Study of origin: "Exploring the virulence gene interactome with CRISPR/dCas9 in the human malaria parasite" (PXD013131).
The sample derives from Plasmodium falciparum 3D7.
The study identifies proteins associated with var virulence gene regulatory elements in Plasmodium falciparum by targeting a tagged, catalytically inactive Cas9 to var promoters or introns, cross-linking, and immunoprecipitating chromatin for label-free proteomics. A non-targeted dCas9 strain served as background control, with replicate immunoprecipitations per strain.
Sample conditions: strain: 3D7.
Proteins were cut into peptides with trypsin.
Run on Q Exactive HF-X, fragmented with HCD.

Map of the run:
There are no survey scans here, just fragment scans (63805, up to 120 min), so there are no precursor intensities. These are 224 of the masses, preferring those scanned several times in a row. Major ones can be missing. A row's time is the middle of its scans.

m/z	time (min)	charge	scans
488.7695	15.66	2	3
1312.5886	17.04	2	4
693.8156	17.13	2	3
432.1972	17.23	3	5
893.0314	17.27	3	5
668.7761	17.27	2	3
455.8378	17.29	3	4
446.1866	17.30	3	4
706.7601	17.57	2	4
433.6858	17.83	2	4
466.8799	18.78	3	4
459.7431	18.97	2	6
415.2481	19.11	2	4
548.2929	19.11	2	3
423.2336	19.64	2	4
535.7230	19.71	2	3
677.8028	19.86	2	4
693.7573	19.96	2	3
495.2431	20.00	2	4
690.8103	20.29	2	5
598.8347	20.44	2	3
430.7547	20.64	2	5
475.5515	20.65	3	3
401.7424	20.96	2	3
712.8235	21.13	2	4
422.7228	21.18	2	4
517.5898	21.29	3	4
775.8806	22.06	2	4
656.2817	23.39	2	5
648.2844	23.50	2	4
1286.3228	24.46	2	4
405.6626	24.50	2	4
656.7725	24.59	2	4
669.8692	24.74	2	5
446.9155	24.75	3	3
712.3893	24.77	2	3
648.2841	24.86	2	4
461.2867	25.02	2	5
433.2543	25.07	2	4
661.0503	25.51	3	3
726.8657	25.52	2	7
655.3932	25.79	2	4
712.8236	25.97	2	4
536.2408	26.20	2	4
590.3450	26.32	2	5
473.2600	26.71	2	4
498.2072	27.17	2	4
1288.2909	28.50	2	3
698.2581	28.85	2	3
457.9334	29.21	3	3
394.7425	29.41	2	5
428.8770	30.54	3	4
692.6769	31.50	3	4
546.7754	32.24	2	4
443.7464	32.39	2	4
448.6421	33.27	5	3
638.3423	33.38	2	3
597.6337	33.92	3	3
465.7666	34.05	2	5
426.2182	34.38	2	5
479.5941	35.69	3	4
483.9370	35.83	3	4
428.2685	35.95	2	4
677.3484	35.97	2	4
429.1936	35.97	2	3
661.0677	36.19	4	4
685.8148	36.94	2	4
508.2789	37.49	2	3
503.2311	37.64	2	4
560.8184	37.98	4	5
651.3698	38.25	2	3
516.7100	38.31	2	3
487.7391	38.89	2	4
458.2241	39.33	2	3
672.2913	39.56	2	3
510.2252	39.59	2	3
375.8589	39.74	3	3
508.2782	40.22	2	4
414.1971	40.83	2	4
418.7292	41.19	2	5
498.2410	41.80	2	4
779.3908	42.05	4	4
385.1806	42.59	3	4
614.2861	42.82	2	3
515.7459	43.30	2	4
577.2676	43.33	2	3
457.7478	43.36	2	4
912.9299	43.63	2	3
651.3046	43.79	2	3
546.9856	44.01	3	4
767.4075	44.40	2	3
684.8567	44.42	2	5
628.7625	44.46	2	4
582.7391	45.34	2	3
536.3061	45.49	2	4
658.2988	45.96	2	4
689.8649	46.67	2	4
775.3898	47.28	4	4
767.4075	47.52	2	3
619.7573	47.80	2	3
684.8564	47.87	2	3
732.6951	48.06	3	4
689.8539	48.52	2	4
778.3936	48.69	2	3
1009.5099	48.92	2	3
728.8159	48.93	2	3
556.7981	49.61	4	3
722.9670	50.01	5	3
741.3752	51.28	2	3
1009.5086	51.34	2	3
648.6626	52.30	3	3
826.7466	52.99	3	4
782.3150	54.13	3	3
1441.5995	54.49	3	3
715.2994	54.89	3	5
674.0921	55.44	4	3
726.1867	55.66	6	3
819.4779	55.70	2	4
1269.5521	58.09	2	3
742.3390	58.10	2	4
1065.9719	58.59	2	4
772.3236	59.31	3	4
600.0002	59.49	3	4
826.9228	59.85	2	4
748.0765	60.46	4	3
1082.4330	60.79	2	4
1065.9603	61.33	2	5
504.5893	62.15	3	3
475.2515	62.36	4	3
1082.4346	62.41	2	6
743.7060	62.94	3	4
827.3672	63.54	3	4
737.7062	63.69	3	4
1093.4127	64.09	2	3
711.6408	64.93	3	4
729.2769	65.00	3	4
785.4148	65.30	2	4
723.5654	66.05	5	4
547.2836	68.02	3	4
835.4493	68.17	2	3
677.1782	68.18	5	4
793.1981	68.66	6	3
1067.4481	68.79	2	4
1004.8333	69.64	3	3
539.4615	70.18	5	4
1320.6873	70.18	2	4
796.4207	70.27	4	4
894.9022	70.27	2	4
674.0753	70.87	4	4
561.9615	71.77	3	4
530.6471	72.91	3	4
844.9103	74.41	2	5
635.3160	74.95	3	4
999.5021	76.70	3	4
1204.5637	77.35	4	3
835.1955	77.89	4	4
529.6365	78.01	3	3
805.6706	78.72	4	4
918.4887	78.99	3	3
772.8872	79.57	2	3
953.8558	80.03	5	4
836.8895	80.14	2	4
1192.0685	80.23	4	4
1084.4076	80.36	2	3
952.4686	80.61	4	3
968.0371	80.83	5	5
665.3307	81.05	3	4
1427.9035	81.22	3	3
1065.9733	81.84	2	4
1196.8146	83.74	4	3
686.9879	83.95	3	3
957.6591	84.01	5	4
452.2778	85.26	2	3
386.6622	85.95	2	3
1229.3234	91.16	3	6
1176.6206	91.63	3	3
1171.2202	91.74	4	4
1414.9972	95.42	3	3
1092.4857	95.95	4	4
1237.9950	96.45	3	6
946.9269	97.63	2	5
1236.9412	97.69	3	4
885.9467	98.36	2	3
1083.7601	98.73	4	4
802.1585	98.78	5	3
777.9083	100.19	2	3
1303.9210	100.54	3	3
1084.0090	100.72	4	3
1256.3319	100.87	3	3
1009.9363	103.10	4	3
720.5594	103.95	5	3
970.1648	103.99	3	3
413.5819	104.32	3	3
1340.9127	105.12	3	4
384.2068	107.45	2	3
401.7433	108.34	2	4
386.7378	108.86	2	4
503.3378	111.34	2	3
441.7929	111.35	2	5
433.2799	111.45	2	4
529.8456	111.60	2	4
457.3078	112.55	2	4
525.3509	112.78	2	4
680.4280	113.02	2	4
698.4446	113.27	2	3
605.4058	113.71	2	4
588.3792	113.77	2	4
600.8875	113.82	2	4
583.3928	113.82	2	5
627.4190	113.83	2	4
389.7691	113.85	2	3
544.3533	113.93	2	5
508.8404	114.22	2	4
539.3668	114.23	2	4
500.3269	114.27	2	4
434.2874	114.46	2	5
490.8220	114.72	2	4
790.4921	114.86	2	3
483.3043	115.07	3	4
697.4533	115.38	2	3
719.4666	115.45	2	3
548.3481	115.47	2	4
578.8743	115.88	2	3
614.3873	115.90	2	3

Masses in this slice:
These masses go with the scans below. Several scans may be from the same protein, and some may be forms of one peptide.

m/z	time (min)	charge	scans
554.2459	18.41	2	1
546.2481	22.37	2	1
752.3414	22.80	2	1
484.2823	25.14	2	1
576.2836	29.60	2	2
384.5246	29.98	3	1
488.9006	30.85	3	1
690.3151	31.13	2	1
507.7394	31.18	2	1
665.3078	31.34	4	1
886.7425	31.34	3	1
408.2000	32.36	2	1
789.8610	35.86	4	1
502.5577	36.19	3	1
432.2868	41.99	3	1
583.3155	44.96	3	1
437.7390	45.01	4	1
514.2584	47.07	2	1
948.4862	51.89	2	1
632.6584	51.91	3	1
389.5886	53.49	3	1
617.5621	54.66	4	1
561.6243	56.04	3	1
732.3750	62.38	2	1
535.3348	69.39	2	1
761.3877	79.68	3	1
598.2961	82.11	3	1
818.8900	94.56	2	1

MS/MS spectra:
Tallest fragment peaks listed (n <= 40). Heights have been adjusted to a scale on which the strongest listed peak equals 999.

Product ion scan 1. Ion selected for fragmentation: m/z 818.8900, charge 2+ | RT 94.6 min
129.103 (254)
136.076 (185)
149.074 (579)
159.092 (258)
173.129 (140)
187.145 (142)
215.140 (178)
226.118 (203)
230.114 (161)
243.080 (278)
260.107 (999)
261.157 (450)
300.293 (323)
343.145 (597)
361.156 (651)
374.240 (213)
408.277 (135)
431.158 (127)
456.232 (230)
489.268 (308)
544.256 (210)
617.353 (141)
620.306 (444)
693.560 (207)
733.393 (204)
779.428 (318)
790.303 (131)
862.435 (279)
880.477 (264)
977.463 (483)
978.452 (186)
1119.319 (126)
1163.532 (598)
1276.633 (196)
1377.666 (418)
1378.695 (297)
Annotation: [(260.107, "b2"), (361.156, "b3"), (1163.532, "y9"), (343.145, "b3-H2O"), (977.463, "y8"), (261.157, "y2"), (620.306, "y5"), (1377.666, "y11"), (489.268, "y4"), (862.435, "y7"), (243.080, "b2-NH3"), (159.092, "W immonium"), (129.103, "y1-H2O"), (456.232, "b4-H2O"), (374.240, "y3"), (733.393, "y6"), (1276.633, "y10"), (215.140, "internal TL"), (230.114, "internal QT"), (187.145, "internal TL-CO"), (431.158, "internal WDE")]
Interpretation: MQTLWDEIMDINK
Confidence: confident, 99%
From: Ring-infected erythrocyte surface antigen (PF3D7_0102200, Q8I0U6)

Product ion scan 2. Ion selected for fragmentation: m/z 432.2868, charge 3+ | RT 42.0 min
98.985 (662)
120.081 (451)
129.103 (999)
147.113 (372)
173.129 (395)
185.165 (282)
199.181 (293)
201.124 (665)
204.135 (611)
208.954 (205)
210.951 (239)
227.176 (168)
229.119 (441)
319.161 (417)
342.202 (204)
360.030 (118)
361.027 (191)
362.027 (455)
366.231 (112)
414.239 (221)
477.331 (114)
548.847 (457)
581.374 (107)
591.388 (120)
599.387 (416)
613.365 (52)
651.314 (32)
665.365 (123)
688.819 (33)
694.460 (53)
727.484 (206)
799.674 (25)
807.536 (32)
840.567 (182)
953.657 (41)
Annotation: [(129.103, "y1-H2O"), (201.124, "a2"), (229.119, "b2"), (599.387, "y5"), (147.113, "y1"), (727.484, "y6"), (342.202, "b3"), (840.567, "y7"), (591.388, "y10^2"), (477.331, "y8^2"), (953.657, "y8")]
Interpretation: IDILIKPNLKK
Confidence: confident, 99%
From: RNA-binding protein, putative (PF3D7_1110400, Q8IIQ7)

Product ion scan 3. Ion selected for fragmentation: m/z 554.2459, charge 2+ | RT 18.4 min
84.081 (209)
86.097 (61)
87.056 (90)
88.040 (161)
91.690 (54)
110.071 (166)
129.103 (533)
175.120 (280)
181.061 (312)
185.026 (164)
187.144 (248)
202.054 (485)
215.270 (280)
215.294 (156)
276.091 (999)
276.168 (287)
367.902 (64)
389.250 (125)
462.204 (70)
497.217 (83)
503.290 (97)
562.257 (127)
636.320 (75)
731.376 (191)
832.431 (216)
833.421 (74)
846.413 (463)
Annotation: [(846.413, "y7"), (276.168, "y2"), (175.120, "y1"), (731.376, "y6"), (88.040, "D immonium"), (389.250, "y3"), (503.290, "y4"), (87.056, "a1"), (497.217, "y8^2"), (86.097, "L/I immonium")]
Interpretation: NM(ox)DNNNITR
Confidence: confident, 99%
From: RNA-binding protein, putative (PF3D7_1110400, Q8IIQ7)

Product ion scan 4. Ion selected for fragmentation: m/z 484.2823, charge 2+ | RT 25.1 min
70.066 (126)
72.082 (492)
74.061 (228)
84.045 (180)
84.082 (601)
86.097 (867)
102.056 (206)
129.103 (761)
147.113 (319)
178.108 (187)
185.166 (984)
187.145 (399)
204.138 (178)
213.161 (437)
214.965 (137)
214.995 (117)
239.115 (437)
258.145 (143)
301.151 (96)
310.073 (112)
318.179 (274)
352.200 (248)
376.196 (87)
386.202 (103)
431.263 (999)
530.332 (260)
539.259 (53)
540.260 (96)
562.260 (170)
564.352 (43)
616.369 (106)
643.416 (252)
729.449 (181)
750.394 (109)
Annotation: [(86.097, "L/I immonium"), (129.103, "y1-H2O"), (84.082, "K-NH3 immonium"), (72.082, "V immonium"), (239.115, "b2"), (147.113, "y1"), (352.200, "b3"), (74.061, "a1"), (102.056, "E immonium"), (729.449, "y6"), (84.045, "E-H2O immonium"), (258.145, "y2-NH3"), (616.369, "y5"), (386.202, "y3-H2O"), (564.352, "b5")]
Interpretation: THLLVEQK
Confidence: confident, 98%
From: RNA-binding protein, putative (PF3D7_1110400, Q8IIQ7)

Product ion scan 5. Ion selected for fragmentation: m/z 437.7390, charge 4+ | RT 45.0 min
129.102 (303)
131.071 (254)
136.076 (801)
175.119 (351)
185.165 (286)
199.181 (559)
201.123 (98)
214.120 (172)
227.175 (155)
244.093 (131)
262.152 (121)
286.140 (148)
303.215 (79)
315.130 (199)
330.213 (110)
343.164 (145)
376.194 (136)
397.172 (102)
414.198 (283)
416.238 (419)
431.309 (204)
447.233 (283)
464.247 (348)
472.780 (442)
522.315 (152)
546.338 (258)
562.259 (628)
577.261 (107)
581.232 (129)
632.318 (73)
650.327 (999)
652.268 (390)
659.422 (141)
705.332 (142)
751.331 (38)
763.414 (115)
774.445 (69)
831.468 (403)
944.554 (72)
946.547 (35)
Annotation: [(136.076, "Y immonium"), (472.780, "y8^2"), (416.238, "y7^2"), (831.468, "y7"), (175.119, "y1"), (414.198, "b4"), (546.338, "y4"), (431.309, "y3"), (315.130, "internal NEA"), (214.120, "b2"), (522.315, "y9^2"), (286.140, "internal LGD"), (343.164, "b3"), (659.422, "y5"), (244.093, "internal NE"), (330.213, "y5^2"), (577.261, "b5"), (397.172, "b4-NH3"), (303.215, "y2"), (944.554, "y8"), (774.445, "y6")]
Interpretation: VNEAYQVLGDIDKKR
Confidence: confident, 99%
From: Ring-infected erythrocyte surface antigen (PF3D7_0102200, Q8I0U6)

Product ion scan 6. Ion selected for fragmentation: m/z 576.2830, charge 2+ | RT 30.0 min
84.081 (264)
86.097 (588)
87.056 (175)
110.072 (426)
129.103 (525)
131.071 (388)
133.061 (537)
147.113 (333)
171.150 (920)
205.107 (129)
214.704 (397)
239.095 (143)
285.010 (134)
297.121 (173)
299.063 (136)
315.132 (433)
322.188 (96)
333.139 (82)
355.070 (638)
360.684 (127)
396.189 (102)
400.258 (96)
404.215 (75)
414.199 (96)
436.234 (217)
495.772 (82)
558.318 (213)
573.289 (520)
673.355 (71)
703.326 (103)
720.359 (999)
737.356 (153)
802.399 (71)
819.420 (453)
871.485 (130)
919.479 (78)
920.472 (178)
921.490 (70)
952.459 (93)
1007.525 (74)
Annotation: [(720.359, "y5"), (573.289, "y4"), (819.420, "y6"), (315.132, "b4-H2O"), (110.072, "H immonium"), (436.234, "y3"), (920.472, "y7"), (87.056, "N immonium"), (360.684, "y5^2"), (703.326, "y5-NH3"), (322.188, "y2"), (414.199, "b5-H2O"), (333.139, "b4"), (1007.525, "y8"), (802.399, "y6-NH3")]
Interpretation: SGSTVFHNFR
Confidence: confident, 99%
From: Ring-infected erythrocyte surface antigen (PF3D7_0102200, Q8I0U6)

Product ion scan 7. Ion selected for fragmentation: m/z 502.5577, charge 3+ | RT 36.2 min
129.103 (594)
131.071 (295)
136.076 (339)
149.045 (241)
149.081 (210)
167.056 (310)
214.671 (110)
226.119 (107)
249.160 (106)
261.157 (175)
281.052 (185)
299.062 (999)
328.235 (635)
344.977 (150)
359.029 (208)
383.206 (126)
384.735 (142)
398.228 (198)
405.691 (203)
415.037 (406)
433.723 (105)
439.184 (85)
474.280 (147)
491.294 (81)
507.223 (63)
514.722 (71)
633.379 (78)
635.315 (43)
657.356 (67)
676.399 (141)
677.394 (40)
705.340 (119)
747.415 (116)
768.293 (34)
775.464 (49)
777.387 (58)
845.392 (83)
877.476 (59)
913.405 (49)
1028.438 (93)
Annotation: [(129.103, "y1-H2O"), (136.076, "Y immonium"), (261.157, "y2"), (1028.438, "y8"), (514.722, "y8^2"), (507.223, "y4"), (913.405, "y7"), (635.315, "y5")]
Interpretation: NSYIDYDKMDNK
Confidence: fairly confident, 90%
From: RNA-binding protein, putative (PF3D7_1110400, Q8IIQ7)

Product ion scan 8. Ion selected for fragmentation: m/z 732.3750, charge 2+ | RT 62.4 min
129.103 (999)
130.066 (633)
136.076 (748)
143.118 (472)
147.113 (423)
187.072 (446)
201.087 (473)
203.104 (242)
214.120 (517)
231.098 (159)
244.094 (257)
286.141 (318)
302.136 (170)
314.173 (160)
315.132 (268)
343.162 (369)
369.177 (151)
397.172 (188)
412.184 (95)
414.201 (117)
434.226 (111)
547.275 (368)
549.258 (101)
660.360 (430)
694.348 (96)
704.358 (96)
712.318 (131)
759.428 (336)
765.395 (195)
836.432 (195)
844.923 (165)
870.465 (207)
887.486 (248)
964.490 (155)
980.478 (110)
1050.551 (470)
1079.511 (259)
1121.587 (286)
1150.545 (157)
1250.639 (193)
Against scan 5, the neutral mass is about 284.19 Da lighter. The peaks in common include scan 5's b2, b3 and b4. Moved by the same mass: scan 5's y3 to 147.113 (y1 here), y7 to 547.275 (y5 here), y8 to 660.360 (y6 here).
Annotation: [(129.103, "y1-H2O"), (136.076, "Y immonium"), (214.120, "b2"), (201.087, "internal EA"), (1050.551, "y9"), (660.360, "y6"), (147.113, "y1"), (343.162, "b3"), (547.275, "y5"), (759.428, "y7"), (286.141, "internal LGD"), (1121.587, "y10"), (315.132, "internal NEA"), (244.094, "internal NE"), (887.486, "y8"), (870.465, "y8-NH3"), (1250.639, "y11"), (397.172, "b4-NH3"), (414.201, "b4")]
Interpretation: VNEAYQVLGDIDK
Confidence: confident, 99%
From: Ring-infected erythrocyte surface antigen (PF3D7_0102200, Q8I0U6)

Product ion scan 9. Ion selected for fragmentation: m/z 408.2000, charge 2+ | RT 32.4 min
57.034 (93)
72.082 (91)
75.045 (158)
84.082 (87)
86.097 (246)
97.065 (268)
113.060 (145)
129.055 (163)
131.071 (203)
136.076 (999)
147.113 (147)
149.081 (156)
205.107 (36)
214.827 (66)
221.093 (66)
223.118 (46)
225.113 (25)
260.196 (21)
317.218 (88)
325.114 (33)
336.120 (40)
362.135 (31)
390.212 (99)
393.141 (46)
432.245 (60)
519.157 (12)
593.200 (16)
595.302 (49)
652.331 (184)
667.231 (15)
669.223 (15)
Annotation: [(136.076, "Y immonium"), (86.097, "L/I immonium"), (652.331, "y6"), (147.113, "y1"), (317.218, "y3"), (84.082, "K-NH3 immonium"), (221.093, "b2"), (432.245, "y4"), (595.302, "y5"), (393.141, "internal GYDG"), (336.120, "internal GYD"), (260.196, "y2")]
Interpretation: YGYDGIK
Confidence: confident, 99%
From: Ring-infected erythrocyte surface antigen (PF3D7_0102200, Q8I0U6)

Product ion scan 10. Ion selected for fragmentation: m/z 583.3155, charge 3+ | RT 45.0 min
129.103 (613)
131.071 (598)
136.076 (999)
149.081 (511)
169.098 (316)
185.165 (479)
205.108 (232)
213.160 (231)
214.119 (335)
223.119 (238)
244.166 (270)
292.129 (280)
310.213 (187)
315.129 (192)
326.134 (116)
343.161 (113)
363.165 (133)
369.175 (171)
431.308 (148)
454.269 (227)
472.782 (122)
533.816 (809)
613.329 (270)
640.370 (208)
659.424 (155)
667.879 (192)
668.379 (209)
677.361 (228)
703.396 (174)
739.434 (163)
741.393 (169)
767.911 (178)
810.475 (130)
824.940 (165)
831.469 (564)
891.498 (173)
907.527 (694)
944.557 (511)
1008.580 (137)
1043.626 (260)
The same neutral mass as scan 5, in a different charge state and at about the same time. The peaks in common include that scan's b2, b3, y3, y5, y7, y8 and y8^2.
Annotation: [(136.076, "Y immonium"), (831.469, "y7"), (944.557, "y8"), (214.119, "b2"), (1043.626, "y9"), (668.379, "y11^2+i"), (315.129, "internal NEA"), (667.879, "y11^2"), (767.911, "y13^2"), (703.396, "y12^2"), (824.940, "y14^2"), (659.424, "y5"), (431.308, "y3"), (363.165, "internal AYQ"), (472.782, "y8^2"), (326.134, "b3-NH3"), (343.161, "b3")]
Interpretation: VNEAYQVLGDIDKKR
Confidence: confident, 99%
From: Ring-infected erythrocyte surface antigen (PF3D7_0102200, Q8I0U6)

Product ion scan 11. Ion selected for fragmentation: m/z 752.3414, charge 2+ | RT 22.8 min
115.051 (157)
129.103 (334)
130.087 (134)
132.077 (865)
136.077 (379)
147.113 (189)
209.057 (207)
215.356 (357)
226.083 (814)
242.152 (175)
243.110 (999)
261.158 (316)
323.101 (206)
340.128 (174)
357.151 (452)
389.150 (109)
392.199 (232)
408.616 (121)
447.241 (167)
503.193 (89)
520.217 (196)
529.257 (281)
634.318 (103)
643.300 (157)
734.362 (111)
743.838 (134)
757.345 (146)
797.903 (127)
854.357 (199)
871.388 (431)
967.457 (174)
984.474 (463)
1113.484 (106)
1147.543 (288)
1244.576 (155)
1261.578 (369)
Annotation: [(243.110, "b2"), (226.083, "b2-NH3"), (984.474, "y8"), (357.151, "b3"), (871.388, "y7"), (136.077, "Y immonium"), (1261.578, "y10"), (129.103, "y1-H2O"), (261.158, "y2"), (1147.543, "y9"), (529.257, "y4"), (392.199, "y3"), (854.357, "y7-NH3"), (520.217, "b4"), (147.113, "y1"), (340.128, "b3-NH3"), (643.300, "y5"), (757.345, "y6"), (130.087, "y1-NH3"), (743.838, "parent-NH3^2"), (503.193, "b4-NH3")]
Interpretation: NQNYLNNNHMNK
Confidence: confident, 99%
From: RNA-binding protein, putative (PF3D7_1110400, Q8IIQ7)

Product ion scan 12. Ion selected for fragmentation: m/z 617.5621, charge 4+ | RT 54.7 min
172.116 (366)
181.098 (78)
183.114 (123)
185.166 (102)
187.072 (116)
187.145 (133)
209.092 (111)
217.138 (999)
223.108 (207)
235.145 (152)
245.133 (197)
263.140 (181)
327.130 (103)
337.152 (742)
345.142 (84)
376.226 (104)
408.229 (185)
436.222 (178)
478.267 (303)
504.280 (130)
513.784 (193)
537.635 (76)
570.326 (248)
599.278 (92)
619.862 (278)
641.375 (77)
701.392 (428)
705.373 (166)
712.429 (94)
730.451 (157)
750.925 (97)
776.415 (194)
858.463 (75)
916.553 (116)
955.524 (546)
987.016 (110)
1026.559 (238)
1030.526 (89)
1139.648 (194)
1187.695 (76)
Annotation: [(217.138, "a2"), (245.133, "b2"), (730.451, "y6"), (504.280, "y4"), (916.553, "y8"), (987.016, "y18^2"), (712.429, "y6-H2O"), (1030.526, "y19^2"), (1187.695, "y11")]
Interpretation: MIYSGNNSFEHGTISVIINKDK
Confidence: fairly confident, 90%
From: RNA-binding protein, putative (PF3D7_1110400, Q8IIQ7)

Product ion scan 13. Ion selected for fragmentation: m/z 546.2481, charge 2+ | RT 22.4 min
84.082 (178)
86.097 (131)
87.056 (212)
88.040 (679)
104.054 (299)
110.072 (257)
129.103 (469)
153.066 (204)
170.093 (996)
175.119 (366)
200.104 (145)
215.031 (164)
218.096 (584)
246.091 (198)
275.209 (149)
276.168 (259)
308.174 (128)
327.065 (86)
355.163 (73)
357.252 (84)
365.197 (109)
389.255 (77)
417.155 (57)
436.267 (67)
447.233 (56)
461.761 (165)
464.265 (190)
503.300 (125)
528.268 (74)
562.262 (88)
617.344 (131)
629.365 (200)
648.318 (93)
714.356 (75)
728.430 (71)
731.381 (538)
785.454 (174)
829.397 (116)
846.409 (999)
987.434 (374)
Compared with scan 3, this peptide measures about 16.00 Da lighter. The peaks in common include that scan's y1, y2, y3, y4, y6 and y7.
Annotation: [(846.409, "y7"), (88.040, "D immonium"), (218.096, "a2"), (731.381, "y6"), (175.119, "y1"), (104.054, "M immonium"), (276.168, "y2"), (87.056, "a1"), (246.091, "b2"), (617.344, "y5"), (86.097, "L/I immonium"), (503.300, "y4"), (389.255, "y3"), (714.356, "y6-NH3")]
Interpretation: NMDNNNITR
Confidence: confident, 99%
From: RNA-binding protein, putative (PF3D7_1110400, Q8IIQ7)

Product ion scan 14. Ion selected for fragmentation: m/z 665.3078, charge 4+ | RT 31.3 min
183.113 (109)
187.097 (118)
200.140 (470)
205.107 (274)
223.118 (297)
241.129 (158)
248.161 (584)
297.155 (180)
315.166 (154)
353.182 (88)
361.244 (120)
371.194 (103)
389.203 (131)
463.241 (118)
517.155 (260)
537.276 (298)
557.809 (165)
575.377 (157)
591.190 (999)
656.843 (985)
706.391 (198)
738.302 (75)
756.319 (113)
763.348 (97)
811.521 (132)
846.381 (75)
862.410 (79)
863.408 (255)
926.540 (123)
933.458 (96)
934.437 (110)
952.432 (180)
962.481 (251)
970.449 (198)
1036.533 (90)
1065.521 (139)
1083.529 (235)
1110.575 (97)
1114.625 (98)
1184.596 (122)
Annotation: [(200.140, "a2"), (863.408, "y7"), (962.481, "y8"), (389.203, "b7^2"), (846.381, "y7-NH3")]
Interpretation: NLANLNHSGNTNSNNMVNDMNNKK
Confidence: tentative, 60%
From: RNA-binding protein, putative (PF3D7_1110400, Q8IIQ7), if the peptide is right

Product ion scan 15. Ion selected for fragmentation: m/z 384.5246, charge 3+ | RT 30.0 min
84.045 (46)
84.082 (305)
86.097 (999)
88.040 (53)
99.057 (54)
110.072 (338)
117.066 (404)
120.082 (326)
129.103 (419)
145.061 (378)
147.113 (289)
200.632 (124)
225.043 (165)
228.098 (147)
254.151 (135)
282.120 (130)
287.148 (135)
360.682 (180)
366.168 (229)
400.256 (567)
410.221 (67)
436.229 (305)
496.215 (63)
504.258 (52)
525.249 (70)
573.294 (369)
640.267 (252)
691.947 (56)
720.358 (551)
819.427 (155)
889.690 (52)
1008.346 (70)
The same neutral mass as scan 6, in a different charge state and at about the same time. Shared peaks include that scan's y3, y4, y5, y5^2 and y6.
Annotation: [(720.358, "y5"), (117.066, "a2"), (145.061, "b2"), (573.294, "y4"), (110.072, "H immonium"), (120.082, "F immonium"), (436.229, "y3"), (360.682, "y5^2"), (819.427, "y6"), (287.148, "y4^2"), (410.221, "y6^2"), (504.258, "y8^2")]
Interpretation: SGSTVFHNFR
Confidence: confident, 99%
From: Ring-infected erythrocyte surface antigen (PF3D7_0102200, Q8I0U6)

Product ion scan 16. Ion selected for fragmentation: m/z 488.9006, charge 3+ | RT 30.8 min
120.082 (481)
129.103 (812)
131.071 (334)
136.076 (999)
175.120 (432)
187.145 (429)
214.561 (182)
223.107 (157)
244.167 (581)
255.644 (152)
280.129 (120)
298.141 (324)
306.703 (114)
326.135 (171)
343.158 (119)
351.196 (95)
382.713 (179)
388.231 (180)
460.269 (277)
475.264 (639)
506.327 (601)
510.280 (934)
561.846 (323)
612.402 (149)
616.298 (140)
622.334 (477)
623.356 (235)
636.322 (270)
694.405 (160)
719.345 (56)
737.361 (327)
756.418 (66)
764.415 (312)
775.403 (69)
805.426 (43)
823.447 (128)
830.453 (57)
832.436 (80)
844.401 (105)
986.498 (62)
Annotation: [(136.076, "Y immonium"), (510.280, "y4"), (175.120, "y1"), (694.405, "y6"), (223.107, "a2"), (255.644, "y4^2"), (823.447, "y7")]
Interpretation: YSNNYEAIPHTR
Confidence: confident, 99%
From: a variant or close relative of Ring-infected erythrocyte surface antigen (PF3D7_0102200, Q8I0U6)
Likely interfering peptide: KKEDDLDFSNVR, 3+, precursor 489.25. Ions: y3 388.231, y4 475.264, b5 616.298, y5 622.334, y6 737.361

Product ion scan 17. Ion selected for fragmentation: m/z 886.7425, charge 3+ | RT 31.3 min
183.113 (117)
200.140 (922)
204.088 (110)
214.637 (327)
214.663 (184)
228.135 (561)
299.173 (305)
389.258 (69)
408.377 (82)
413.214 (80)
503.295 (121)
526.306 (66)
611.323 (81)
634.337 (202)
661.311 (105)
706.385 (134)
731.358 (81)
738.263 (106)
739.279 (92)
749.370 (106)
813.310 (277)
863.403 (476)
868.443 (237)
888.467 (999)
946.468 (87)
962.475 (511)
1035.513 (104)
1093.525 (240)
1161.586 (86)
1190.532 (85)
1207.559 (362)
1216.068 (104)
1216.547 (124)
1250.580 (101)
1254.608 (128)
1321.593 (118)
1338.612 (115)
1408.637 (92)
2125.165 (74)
Annotation: [(200.140, "a2"), (228.135, "b2"), (962.475, "y8"), (863.403, "y7"), (1207.559, "y10"), (299.173, "b3"), (1093.525, "y9"), (634.337, "y5"), (503.295, "y4"), (1321.593, "y11"), (749.370, "y6"), (661.311, "y11^2"), (1216.068, "y22^2"), (1035.513, "b10"), (1250.580, "b12"), (1408.637, "y12"), (1190.532, "y10-NH3"), (731.358, "y6-H2O"), (413.214, "b4"), (389.258, "y3"), (526.306, "b5")]
Interpretation: NLANLNHSGNTNSNNMVNDMNNKK
Confidence: confident, 99%
From: RNA-binding protein, putative (PF3D7_1110400, Q8IIQ7)

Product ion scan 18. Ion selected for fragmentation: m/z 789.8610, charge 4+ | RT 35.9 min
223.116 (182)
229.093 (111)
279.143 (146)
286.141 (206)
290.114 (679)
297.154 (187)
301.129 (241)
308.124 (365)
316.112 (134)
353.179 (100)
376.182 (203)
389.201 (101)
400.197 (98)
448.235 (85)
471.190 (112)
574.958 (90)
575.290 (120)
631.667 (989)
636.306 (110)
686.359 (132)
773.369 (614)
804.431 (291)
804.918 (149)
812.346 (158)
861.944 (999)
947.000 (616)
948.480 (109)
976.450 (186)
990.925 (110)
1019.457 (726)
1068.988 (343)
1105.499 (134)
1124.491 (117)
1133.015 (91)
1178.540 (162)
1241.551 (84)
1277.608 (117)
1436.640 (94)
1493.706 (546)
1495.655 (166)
Annotation: [(1019.457, "b9"), (290.114, "b3-H2O"), (308.124, "b3"), (1068.988, "y19^2"), (376.182, "y3"), (976.450, "y8"), (812.346, "y13^2"), (1124.491, "y20-NH3^2"), (471.190, "internal NNNQ"), (1133.015, "y20^2"), (1241.551, "y10")]
Interpretation: GSYLNNNQQVGGSNVHMNHQQNNMLNDK as its M+1 isotope
Confidence: fairly confident, 85%
From: RNA-binding protein, putative (PF3D7_1110400, Q8IIQ7)

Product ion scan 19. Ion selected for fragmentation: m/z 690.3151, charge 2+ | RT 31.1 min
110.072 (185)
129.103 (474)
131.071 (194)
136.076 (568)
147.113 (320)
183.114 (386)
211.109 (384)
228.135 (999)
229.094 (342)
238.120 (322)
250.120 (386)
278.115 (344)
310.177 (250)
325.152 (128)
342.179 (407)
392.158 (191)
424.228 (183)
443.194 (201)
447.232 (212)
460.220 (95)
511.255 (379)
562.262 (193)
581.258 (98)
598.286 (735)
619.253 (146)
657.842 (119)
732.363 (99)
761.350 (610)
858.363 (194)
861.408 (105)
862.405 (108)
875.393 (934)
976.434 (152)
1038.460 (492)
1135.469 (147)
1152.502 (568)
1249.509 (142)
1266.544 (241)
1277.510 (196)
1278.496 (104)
Annotation: [(228.135, "b2"), (875.393, "y7"), (598.286, "y5"), (761.350, "y6"), (136.076, "Y immonium"), (1152.502, "y9"), (1038.460, "y8"), (129.103, "y1-H2O"), (342.179, "b3"), (250.120, "internal NY-CO"), (211.109, "b2-NH3"), (511.255, "y4"), (278.115, "internal NY"), (229.094, "internal NN"), (147.113, "y1"), (310.177, "y2"), (1266.544, "y10"), (858.363, "y7-NH3"), (392.158, "internal NNY"), (1135.469, "y9-NH3"), (1249.509, "y10-NH3"), (325.152, "b3-NH3"), (581.258, "y5-NH3")]
Interpretation: INNYNYSSNYK
Confidence: confident, 99%
From: RNA-binding protein, putative (PF3D7_1110400, Q8IIQ7)

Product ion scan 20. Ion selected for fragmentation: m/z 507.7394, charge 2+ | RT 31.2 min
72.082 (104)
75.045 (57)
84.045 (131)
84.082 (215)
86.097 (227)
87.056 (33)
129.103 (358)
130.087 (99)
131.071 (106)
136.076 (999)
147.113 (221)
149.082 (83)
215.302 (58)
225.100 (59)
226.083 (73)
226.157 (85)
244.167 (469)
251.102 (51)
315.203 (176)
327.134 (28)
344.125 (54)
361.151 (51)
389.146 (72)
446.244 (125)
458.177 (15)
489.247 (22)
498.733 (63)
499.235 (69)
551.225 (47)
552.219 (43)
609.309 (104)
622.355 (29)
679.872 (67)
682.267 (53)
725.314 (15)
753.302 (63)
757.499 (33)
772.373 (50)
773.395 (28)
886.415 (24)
Annotation: [(136.076, "Y immonium"), (244.167, "y2"), (129.103, "y1-H2O"), (147.113, "y1"), (84.082, "K-NH3 immonium"), (315.203, "y3"), (84.045, "Q-NH3 immonium"), (446.244, "y4"), (609.309, "y5"), (130.087, "y1-NH3"), (226.157, "y2-H2O"), (226.083, "b2-NH3"), (389.146, "b3-NH3"), (499.235, "parent-H2O^2+i"), (498.733, "parent-H2O^2"), (753.302, "b6-H2O"), (225.100, "b2-H2O"), (682.267, "b5-H2O"), (772.373, "y6"), (551.225, "b4-H2O"), (87.056, "N immonium"), (327.134, "internal YY"), (886.415, "y7"), (458.177, "internal YYM")]
Interpretation: QNYYMAPK
Confidence: confident, 99%
From: RNA-binding protein, putative (PF3D7_1110400, Q8IIQ7)

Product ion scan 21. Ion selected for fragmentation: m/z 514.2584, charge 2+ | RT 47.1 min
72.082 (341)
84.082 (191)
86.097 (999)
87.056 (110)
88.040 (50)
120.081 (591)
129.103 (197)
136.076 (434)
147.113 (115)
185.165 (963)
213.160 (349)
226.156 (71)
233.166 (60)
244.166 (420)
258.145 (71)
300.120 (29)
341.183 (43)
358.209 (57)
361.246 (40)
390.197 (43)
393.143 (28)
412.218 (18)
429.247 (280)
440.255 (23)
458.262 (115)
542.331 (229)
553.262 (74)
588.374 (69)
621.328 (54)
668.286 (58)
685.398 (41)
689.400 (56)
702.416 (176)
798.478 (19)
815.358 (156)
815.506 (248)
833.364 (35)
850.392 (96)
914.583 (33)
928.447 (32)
Annotation: [(86.097, "L/I immonium"), (185.165, "a2"), (120.081, "F immonium"), (136.076, "Y immonium"), (213.160, "b2"), (72.082, "V immonium"), (129.103, "y1-H2O"), (84.082, "K-NH3 immonium"), (815.358, "y6"), (147.113, "y1"), (87.056, "N immonium"), (553.262, "y4"), (258.145, "y2-H2O"), (668.286, "y5"), (88.040, "D immonium"), (390.197, "y3"), (928.447, "y7"), (393.143, "internal DYN")]
Interpretation: VLFDYNEK
Confidence: confident, 99%
From: Ring-infected erythrocyte surface antigen (PF3D7_0102200, Q8I0U6)
Likely interfering peptide: KESLYNDFIANPK, 3+, precursor 513.60. Ions: y2 244.166, y3 358.209, y4 429.247, b4 458.262, y5 542.331, b5 621.328, y6 689.400, b7 850.392

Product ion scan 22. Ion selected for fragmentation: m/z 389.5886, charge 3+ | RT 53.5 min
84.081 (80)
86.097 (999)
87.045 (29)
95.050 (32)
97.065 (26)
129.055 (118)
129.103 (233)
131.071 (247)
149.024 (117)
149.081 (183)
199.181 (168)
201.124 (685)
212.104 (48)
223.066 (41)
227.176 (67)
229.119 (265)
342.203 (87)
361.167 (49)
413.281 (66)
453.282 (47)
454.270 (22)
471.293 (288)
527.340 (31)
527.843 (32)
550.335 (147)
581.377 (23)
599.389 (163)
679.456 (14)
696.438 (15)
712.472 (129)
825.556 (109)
Against scan 2, the neutral mass is about 128.09 Da lighter. Shared peaks include that scan's b2 and b3. Moved by the same mass, divided by the ion's charge: scan 2's y5 to 471.293 (y4 here), y6 to 599.389 (y5 here), y7 to 712.472 (y6 here), y8 to 825.556 (y7 here), y8^2 to 413.281 (y7^2 here).
Annotation: [(86.097, "L/I immonium"), (201.124, "a2"), (471.293, "y4"), (229.119, "b2"), (129.103, "y1-H2O"), (199.181, "internal IL-CO"), (599.389, "y5"), (712.472, "y6"), (825.556, "y7"), (342.203, "b3"), (84.081, "K-NH3 immonium"), (227.176, "internal IL"), (413.281, "y7^2"), (212.104, "internal PN"), (453.282, "y4-H2O"), (527.843, "y9^2+i"), (527.340, "y9^2"), (454.270, "y4-NH3")]
Interpretation: IDILIKPNLK
Confidence: confident, 99%
From: RNA-binding protein, putative (PF3D7_1110400, Q8IIQ7)

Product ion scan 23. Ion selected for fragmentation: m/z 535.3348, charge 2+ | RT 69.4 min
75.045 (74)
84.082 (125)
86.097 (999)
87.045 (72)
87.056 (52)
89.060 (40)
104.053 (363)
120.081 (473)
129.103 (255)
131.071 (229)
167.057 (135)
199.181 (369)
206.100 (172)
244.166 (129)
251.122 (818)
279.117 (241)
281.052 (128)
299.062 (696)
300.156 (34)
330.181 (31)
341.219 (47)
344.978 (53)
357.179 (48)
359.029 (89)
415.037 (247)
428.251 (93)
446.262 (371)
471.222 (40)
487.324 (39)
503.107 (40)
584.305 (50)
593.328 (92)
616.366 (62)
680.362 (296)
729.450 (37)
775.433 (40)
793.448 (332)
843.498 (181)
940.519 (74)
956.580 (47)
Annotation: [(86.097, "L/I immonium"), (199.181, "a2"), (793.448, "b7-NH3"), (680.362, "b6-NH3"), (129.103, "y1-H2O"), (843.498, "y7"), (244.166, "y4^2"), (84.082, "K-NH3 immonium"), (616.366, "y5"), (87.056, "N immonium"), (357.179, "internal NIE"), (341.219, "b3"), (956.580, "y8"), (471.222, "internal NIEN"), (487.324, "y4"), (729.450, "y6")]
Interpretation: ILNIENIIK
Confidence: confident, 99%
From: Uncharacterized protein (PF3D7_0616300, C6KT04)

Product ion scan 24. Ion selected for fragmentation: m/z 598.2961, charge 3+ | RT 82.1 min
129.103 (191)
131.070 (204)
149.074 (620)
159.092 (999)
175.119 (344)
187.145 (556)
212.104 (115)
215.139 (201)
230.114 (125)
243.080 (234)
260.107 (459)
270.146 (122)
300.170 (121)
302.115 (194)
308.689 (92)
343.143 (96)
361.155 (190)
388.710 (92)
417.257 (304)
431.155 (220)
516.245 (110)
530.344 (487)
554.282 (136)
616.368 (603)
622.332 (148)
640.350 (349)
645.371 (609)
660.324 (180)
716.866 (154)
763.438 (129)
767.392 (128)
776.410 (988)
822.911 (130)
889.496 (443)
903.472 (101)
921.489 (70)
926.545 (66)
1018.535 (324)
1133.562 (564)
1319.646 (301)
Against scan 1, this peptide measures about 156.10 Da heavier. The peaks in common include scan 1's b2 and b3. Moved by the same mass: scan 1's y2 to 417.257 (y3 here), y3 to 530.344 (y4 here), y4 to 645.371 (y5 here), y5 to 776.410 (y6 here), y6 to 889.496 (y7 here).
Annotation: [(159.092, "W immonium"), (776.410, "y6"), (645.371, "y5"), (1133.562, "y9"), (187.145, "internal TL-CO"), (530.344, "y4"), (260.107, "b2"), (889.496, "y7"), (175.119, "y1"), (1018.535, "y8"), (417.257, "y3"), (1319.646, "y10"), (243.080, "b2-NH3"), (431.155, "internal WDE"), (215.139, "internal TL"), (302.115, "internal WD"), (361.155, "b3"), (660.324, "b5"), (716.866, "y11^2"), (822.911, "y13-NH3^2"), (767.392, "y12^2"), (230.114, "internal QT"), (300.170, "internal LW"), (212.104, "internal QT-H2O"), (516.245, "internal TLWD"), (343.143, "b3-H2O"), (388.710, "y6^2")]
Interpretation: MQTLWDEIMDINKR
Confidence: confident, 99%
From: Ring-infected erythrocyte surface antigen (PF3D7_0102200, Q8I0U6)

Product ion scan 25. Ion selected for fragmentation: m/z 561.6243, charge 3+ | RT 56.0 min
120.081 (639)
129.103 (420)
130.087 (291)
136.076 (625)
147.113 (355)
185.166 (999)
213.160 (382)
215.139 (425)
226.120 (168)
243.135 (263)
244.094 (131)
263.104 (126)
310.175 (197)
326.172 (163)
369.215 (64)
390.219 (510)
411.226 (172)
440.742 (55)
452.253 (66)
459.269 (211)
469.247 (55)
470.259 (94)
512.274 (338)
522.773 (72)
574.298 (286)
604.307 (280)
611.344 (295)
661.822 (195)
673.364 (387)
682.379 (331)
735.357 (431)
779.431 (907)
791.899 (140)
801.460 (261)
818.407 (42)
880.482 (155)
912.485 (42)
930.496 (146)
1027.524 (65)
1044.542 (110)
Annotation: [(185.166, "a2"), (120.081, "F immonium"), (136.076, "Y immonium"), (735.357, "y12^2"), (673.364, "y6"), (213.160, "b2"), (574.298, "y5"), (604.307, "y10^2"), (801.460, "y7"), (459.269, "y4"), (661.822, "y11^2"), (930.496, "y8"), (791.899, "y13^2"), (244.094, "internal NE"), (263.104, "internal FD"), (1044.542, "y9"), (522.773, "y9^2"), (1027.524, "y9-NH3"), (912.485, "y8-H2O")]
Interpretation: VLFDYNEKVDNLGR as its M+1 isotope
Confidence: confident, 99%
From: Ring-infected erythrocyte surface antigen (PF3D7_0102200, Q8I0U6)

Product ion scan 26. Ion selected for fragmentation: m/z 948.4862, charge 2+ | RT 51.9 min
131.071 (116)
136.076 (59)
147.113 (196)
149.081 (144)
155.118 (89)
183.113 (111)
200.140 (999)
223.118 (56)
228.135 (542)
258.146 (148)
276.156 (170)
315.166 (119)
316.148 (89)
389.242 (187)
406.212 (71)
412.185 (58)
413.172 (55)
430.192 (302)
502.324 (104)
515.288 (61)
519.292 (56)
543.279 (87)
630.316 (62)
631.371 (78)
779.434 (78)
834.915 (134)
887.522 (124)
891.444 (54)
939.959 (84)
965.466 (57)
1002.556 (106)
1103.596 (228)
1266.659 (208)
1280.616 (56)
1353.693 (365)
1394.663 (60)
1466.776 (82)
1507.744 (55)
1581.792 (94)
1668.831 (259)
Annotation: [(200.140, "a2"), (228.135, "b2"), (1353.693, "y11"), (430.192, "b4"), (1668.831, "y14"), (1103.596, "y9"), (1266.659, "y10"), (147.113, "y1"), (389.242, "y3"), (276.156, "y2"), (258.146, "y2-H2O"), (834.915, "y14^2"), (887.522, "y7"), (315.166, "b3"), (1002.556, "y8"), (502.324, "y4"), (1581.792, "y13"), (316.148, "internal ISD"), (543.279, "b5"), (939.959, "parent-NH3^2"), (1466.776, "y12"), (631.371, "y5"), (630.316, "b6"), (1394.663, "b12"), (136.076, "Y immonium"), (412.185, "b4-H2O"), (413.172, "b4-NH3"), (1507.744, "b13")]
Interpretation: NISDLSYTDQKEILEK
Confidence: confident, 99%
From: Ring-infected erythrocyte surface antigen (PF3D7_0102200, Q8I0U6)

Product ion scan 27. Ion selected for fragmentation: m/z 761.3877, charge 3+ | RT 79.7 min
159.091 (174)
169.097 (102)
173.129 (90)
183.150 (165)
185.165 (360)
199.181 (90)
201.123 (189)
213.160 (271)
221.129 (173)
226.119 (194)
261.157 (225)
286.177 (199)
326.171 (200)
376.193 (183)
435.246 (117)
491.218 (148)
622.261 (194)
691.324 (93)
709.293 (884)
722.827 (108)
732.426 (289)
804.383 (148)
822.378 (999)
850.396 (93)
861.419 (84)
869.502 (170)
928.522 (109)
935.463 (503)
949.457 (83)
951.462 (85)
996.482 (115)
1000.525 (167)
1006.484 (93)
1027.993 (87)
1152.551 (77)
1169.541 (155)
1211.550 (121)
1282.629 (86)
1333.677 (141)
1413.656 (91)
Annotation: [(732.426, "y7"), (261.157, "y2"), (1000.525, "y9"), (1169.541, "b10"), (491.218, "b4-NH3"), (804.383, "b14^2"), (1333.677, "y12"), (435.246, "y8^2"), (1006.484, "b9"), (850.396, "b7"), (1413.656, "b12"), (1282.629, "b11"), (949.457, "b8")]
Interpretation: KYDTQDVVGYIMHGISTINK
Confidence: fairly confident, 90%
From: Ring-infected erythrocyte surface antigen (PF3D7_0102200, Q8I0U6)

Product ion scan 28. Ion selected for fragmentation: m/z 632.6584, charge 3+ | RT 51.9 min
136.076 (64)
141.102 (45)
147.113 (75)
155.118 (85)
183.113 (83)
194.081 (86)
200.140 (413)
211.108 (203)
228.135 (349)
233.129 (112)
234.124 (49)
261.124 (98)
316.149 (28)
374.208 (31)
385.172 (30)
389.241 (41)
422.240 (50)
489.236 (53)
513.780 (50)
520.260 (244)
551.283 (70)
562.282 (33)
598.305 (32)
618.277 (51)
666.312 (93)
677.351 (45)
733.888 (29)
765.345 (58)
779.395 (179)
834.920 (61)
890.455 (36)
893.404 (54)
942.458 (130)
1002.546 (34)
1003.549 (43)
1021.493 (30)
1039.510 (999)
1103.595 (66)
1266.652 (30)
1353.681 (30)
The same neutral mass as scan 26, in a different charge state and at about the same time. Shared peaks include scan 26's b2, y1, y3, y8, y9, y10, y11 and y14^2.
Annotation: [(200.140, "a2"), (228.135, "b2"), (211.108, "b2-NH3"), (147.113, "y1"), (1103.595, "y9"), (136.076, "Y immonium"), (834.920, "y14^2"), (677.351, "y11^2"), (1003.549, "y8+i"), (389.241, "y3"), (1002.546, "y8"), (1266.652, "y10"), (1353.681, "y11"), (733.888, "y12^2"), (316.149, "internal ISD")]
Interpretation: NISDLSYTDQKEILEK
Confidence: confident, 99%
From: Ring-infected erythrocyte surface antigen (PF3D7_0102200, Q8I0U6)

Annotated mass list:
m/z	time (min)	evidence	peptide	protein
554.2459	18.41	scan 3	NM(ox)DNNNITR	RNA-binding protein, putative (Q8IIQ7)
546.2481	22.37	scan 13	NMDNNNITR	RNA-binding protein, putative (Q8IIQ7)
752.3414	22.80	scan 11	NQNYLNNNHMNK	RNA-binding protein, putative (Q8IIQ7)
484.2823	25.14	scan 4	THLLVEQK	RNA-binding protein, putative (Q8IIQ7)
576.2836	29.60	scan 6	SGSTVFHNFR	Ring-infected erythrocyte surface antigen (Q8I0U6)
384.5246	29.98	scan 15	SGSTVFHNFR	Ring-infected erythrocyte surface antigen (Q8I0U6)
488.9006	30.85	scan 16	YSNNYEAIPHTR	a variant or close relative of Ring-infected erythrocyte surface antigen (Q8I0U6)
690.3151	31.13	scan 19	INNYNYSSNYK	RNA-binding protein, putative (Q8IIQ7)
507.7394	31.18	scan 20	QNYYMAPK	RNA-binding protein, putative (Q8IIQ7)
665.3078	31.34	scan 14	NLANLNHSGNTNSNNMVNDMNNKK (uncertain)	RNA-binding protein, putative (Q8IIQ7), if the peptide is right
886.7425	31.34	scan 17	NLANLNHSGNTNSNNMVNDMNNKK	RNA-binding protein, putative (Q8IIQ7)
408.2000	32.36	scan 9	YGYDGIK	Ring-infected erythrocyte surface antigen (Q8I0U6)
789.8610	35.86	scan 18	GSYLNNNQQVGGSNVHMNHQQNNMLNDK as its M+1 isotope	RNA-binding protein, putative (Q8IIQ7)
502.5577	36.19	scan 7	NSYIDYDKMDNK	RNA-binding protein, putative (Q8IIQ7)
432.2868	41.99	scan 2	IDILIKPNLKK	RNA-binding protein, putative (Q8IIQ7)
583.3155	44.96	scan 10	VNEAYQVLGDIDKKR	Ring-infected erythrocyte surface antigen (Q8I0U6)
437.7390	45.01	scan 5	VNEAYQVLGDIDKKR	Ring-infected erythrocyte surface antigen (Q8I0U6)
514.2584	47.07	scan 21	VLFDYNEK	Ring-infected erythrocyte surface antigen (Q8I0U6)
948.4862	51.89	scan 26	NISDLSYTDQKEILEK	Ring-infected erythrocyte surface antigen (Q8I0U6)
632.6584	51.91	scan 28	NISDLSYTDQKEILEK	Ring-infected erythrocyte surface antigen (Q8I0U6)
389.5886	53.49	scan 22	IDILIKPNLK	RNA-binding protein, putative (Q8IIQ7)
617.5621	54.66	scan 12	MIYSGNNSFEHGTISVIINKDK	RNA-binding protein, putative (Q8IIQ7)
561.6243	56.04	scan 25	VLFDYNEKVDNLGR as its M+1 isotope	Ring-infected erythrocyte surface antigen (Q8I0U6)
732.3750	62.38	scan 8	VNEAYQVLGDIDK	Ring-infected erythrocyte surface antigen (Q8I0U6)
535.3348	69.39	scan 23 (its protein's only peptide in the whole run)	ILNIENIIK	Uncharacterized protein (C6KT04) (rests on one peptide)
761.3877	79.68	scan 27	KYDTQDVVGYIMHGISTINK	Ring-infected erythrocyte surface antigen (Q8I0U6)
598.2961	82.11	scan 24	MQTLWDEIMDINKR	Ring-infected erythrocyte surface antigen (Q8I0U6)
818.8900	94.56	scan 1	MQTLWDEIMDINK	Ring-infected erythrocyte surface antigen (Q8I0U6)

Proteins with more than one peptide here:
- Scans 1, 5, 6, 8, 9, 10, 15, 16, 21, 24, 25, 26, 27 and 28: 11 peptides of Ring-infected erythrocyte surface antigen (PF3D7_0102200, Q8I0U6) or of its close relatives.
- Scans 2, 3, 4, 7, 11, 12, 13, 17, 18, 19, 20 and 22: 11 peptides of RNA-binding protein, putative (PF3D7_1110400, Q8IIQ7). These scans cover residues 133-140, 210-231, 351-378, 388-399, 628-651, 663-671, 1051-1061, 1070-1077, 1368-1379 and 1403-1413 of its 1483 residues. Scan 14 may belong here too.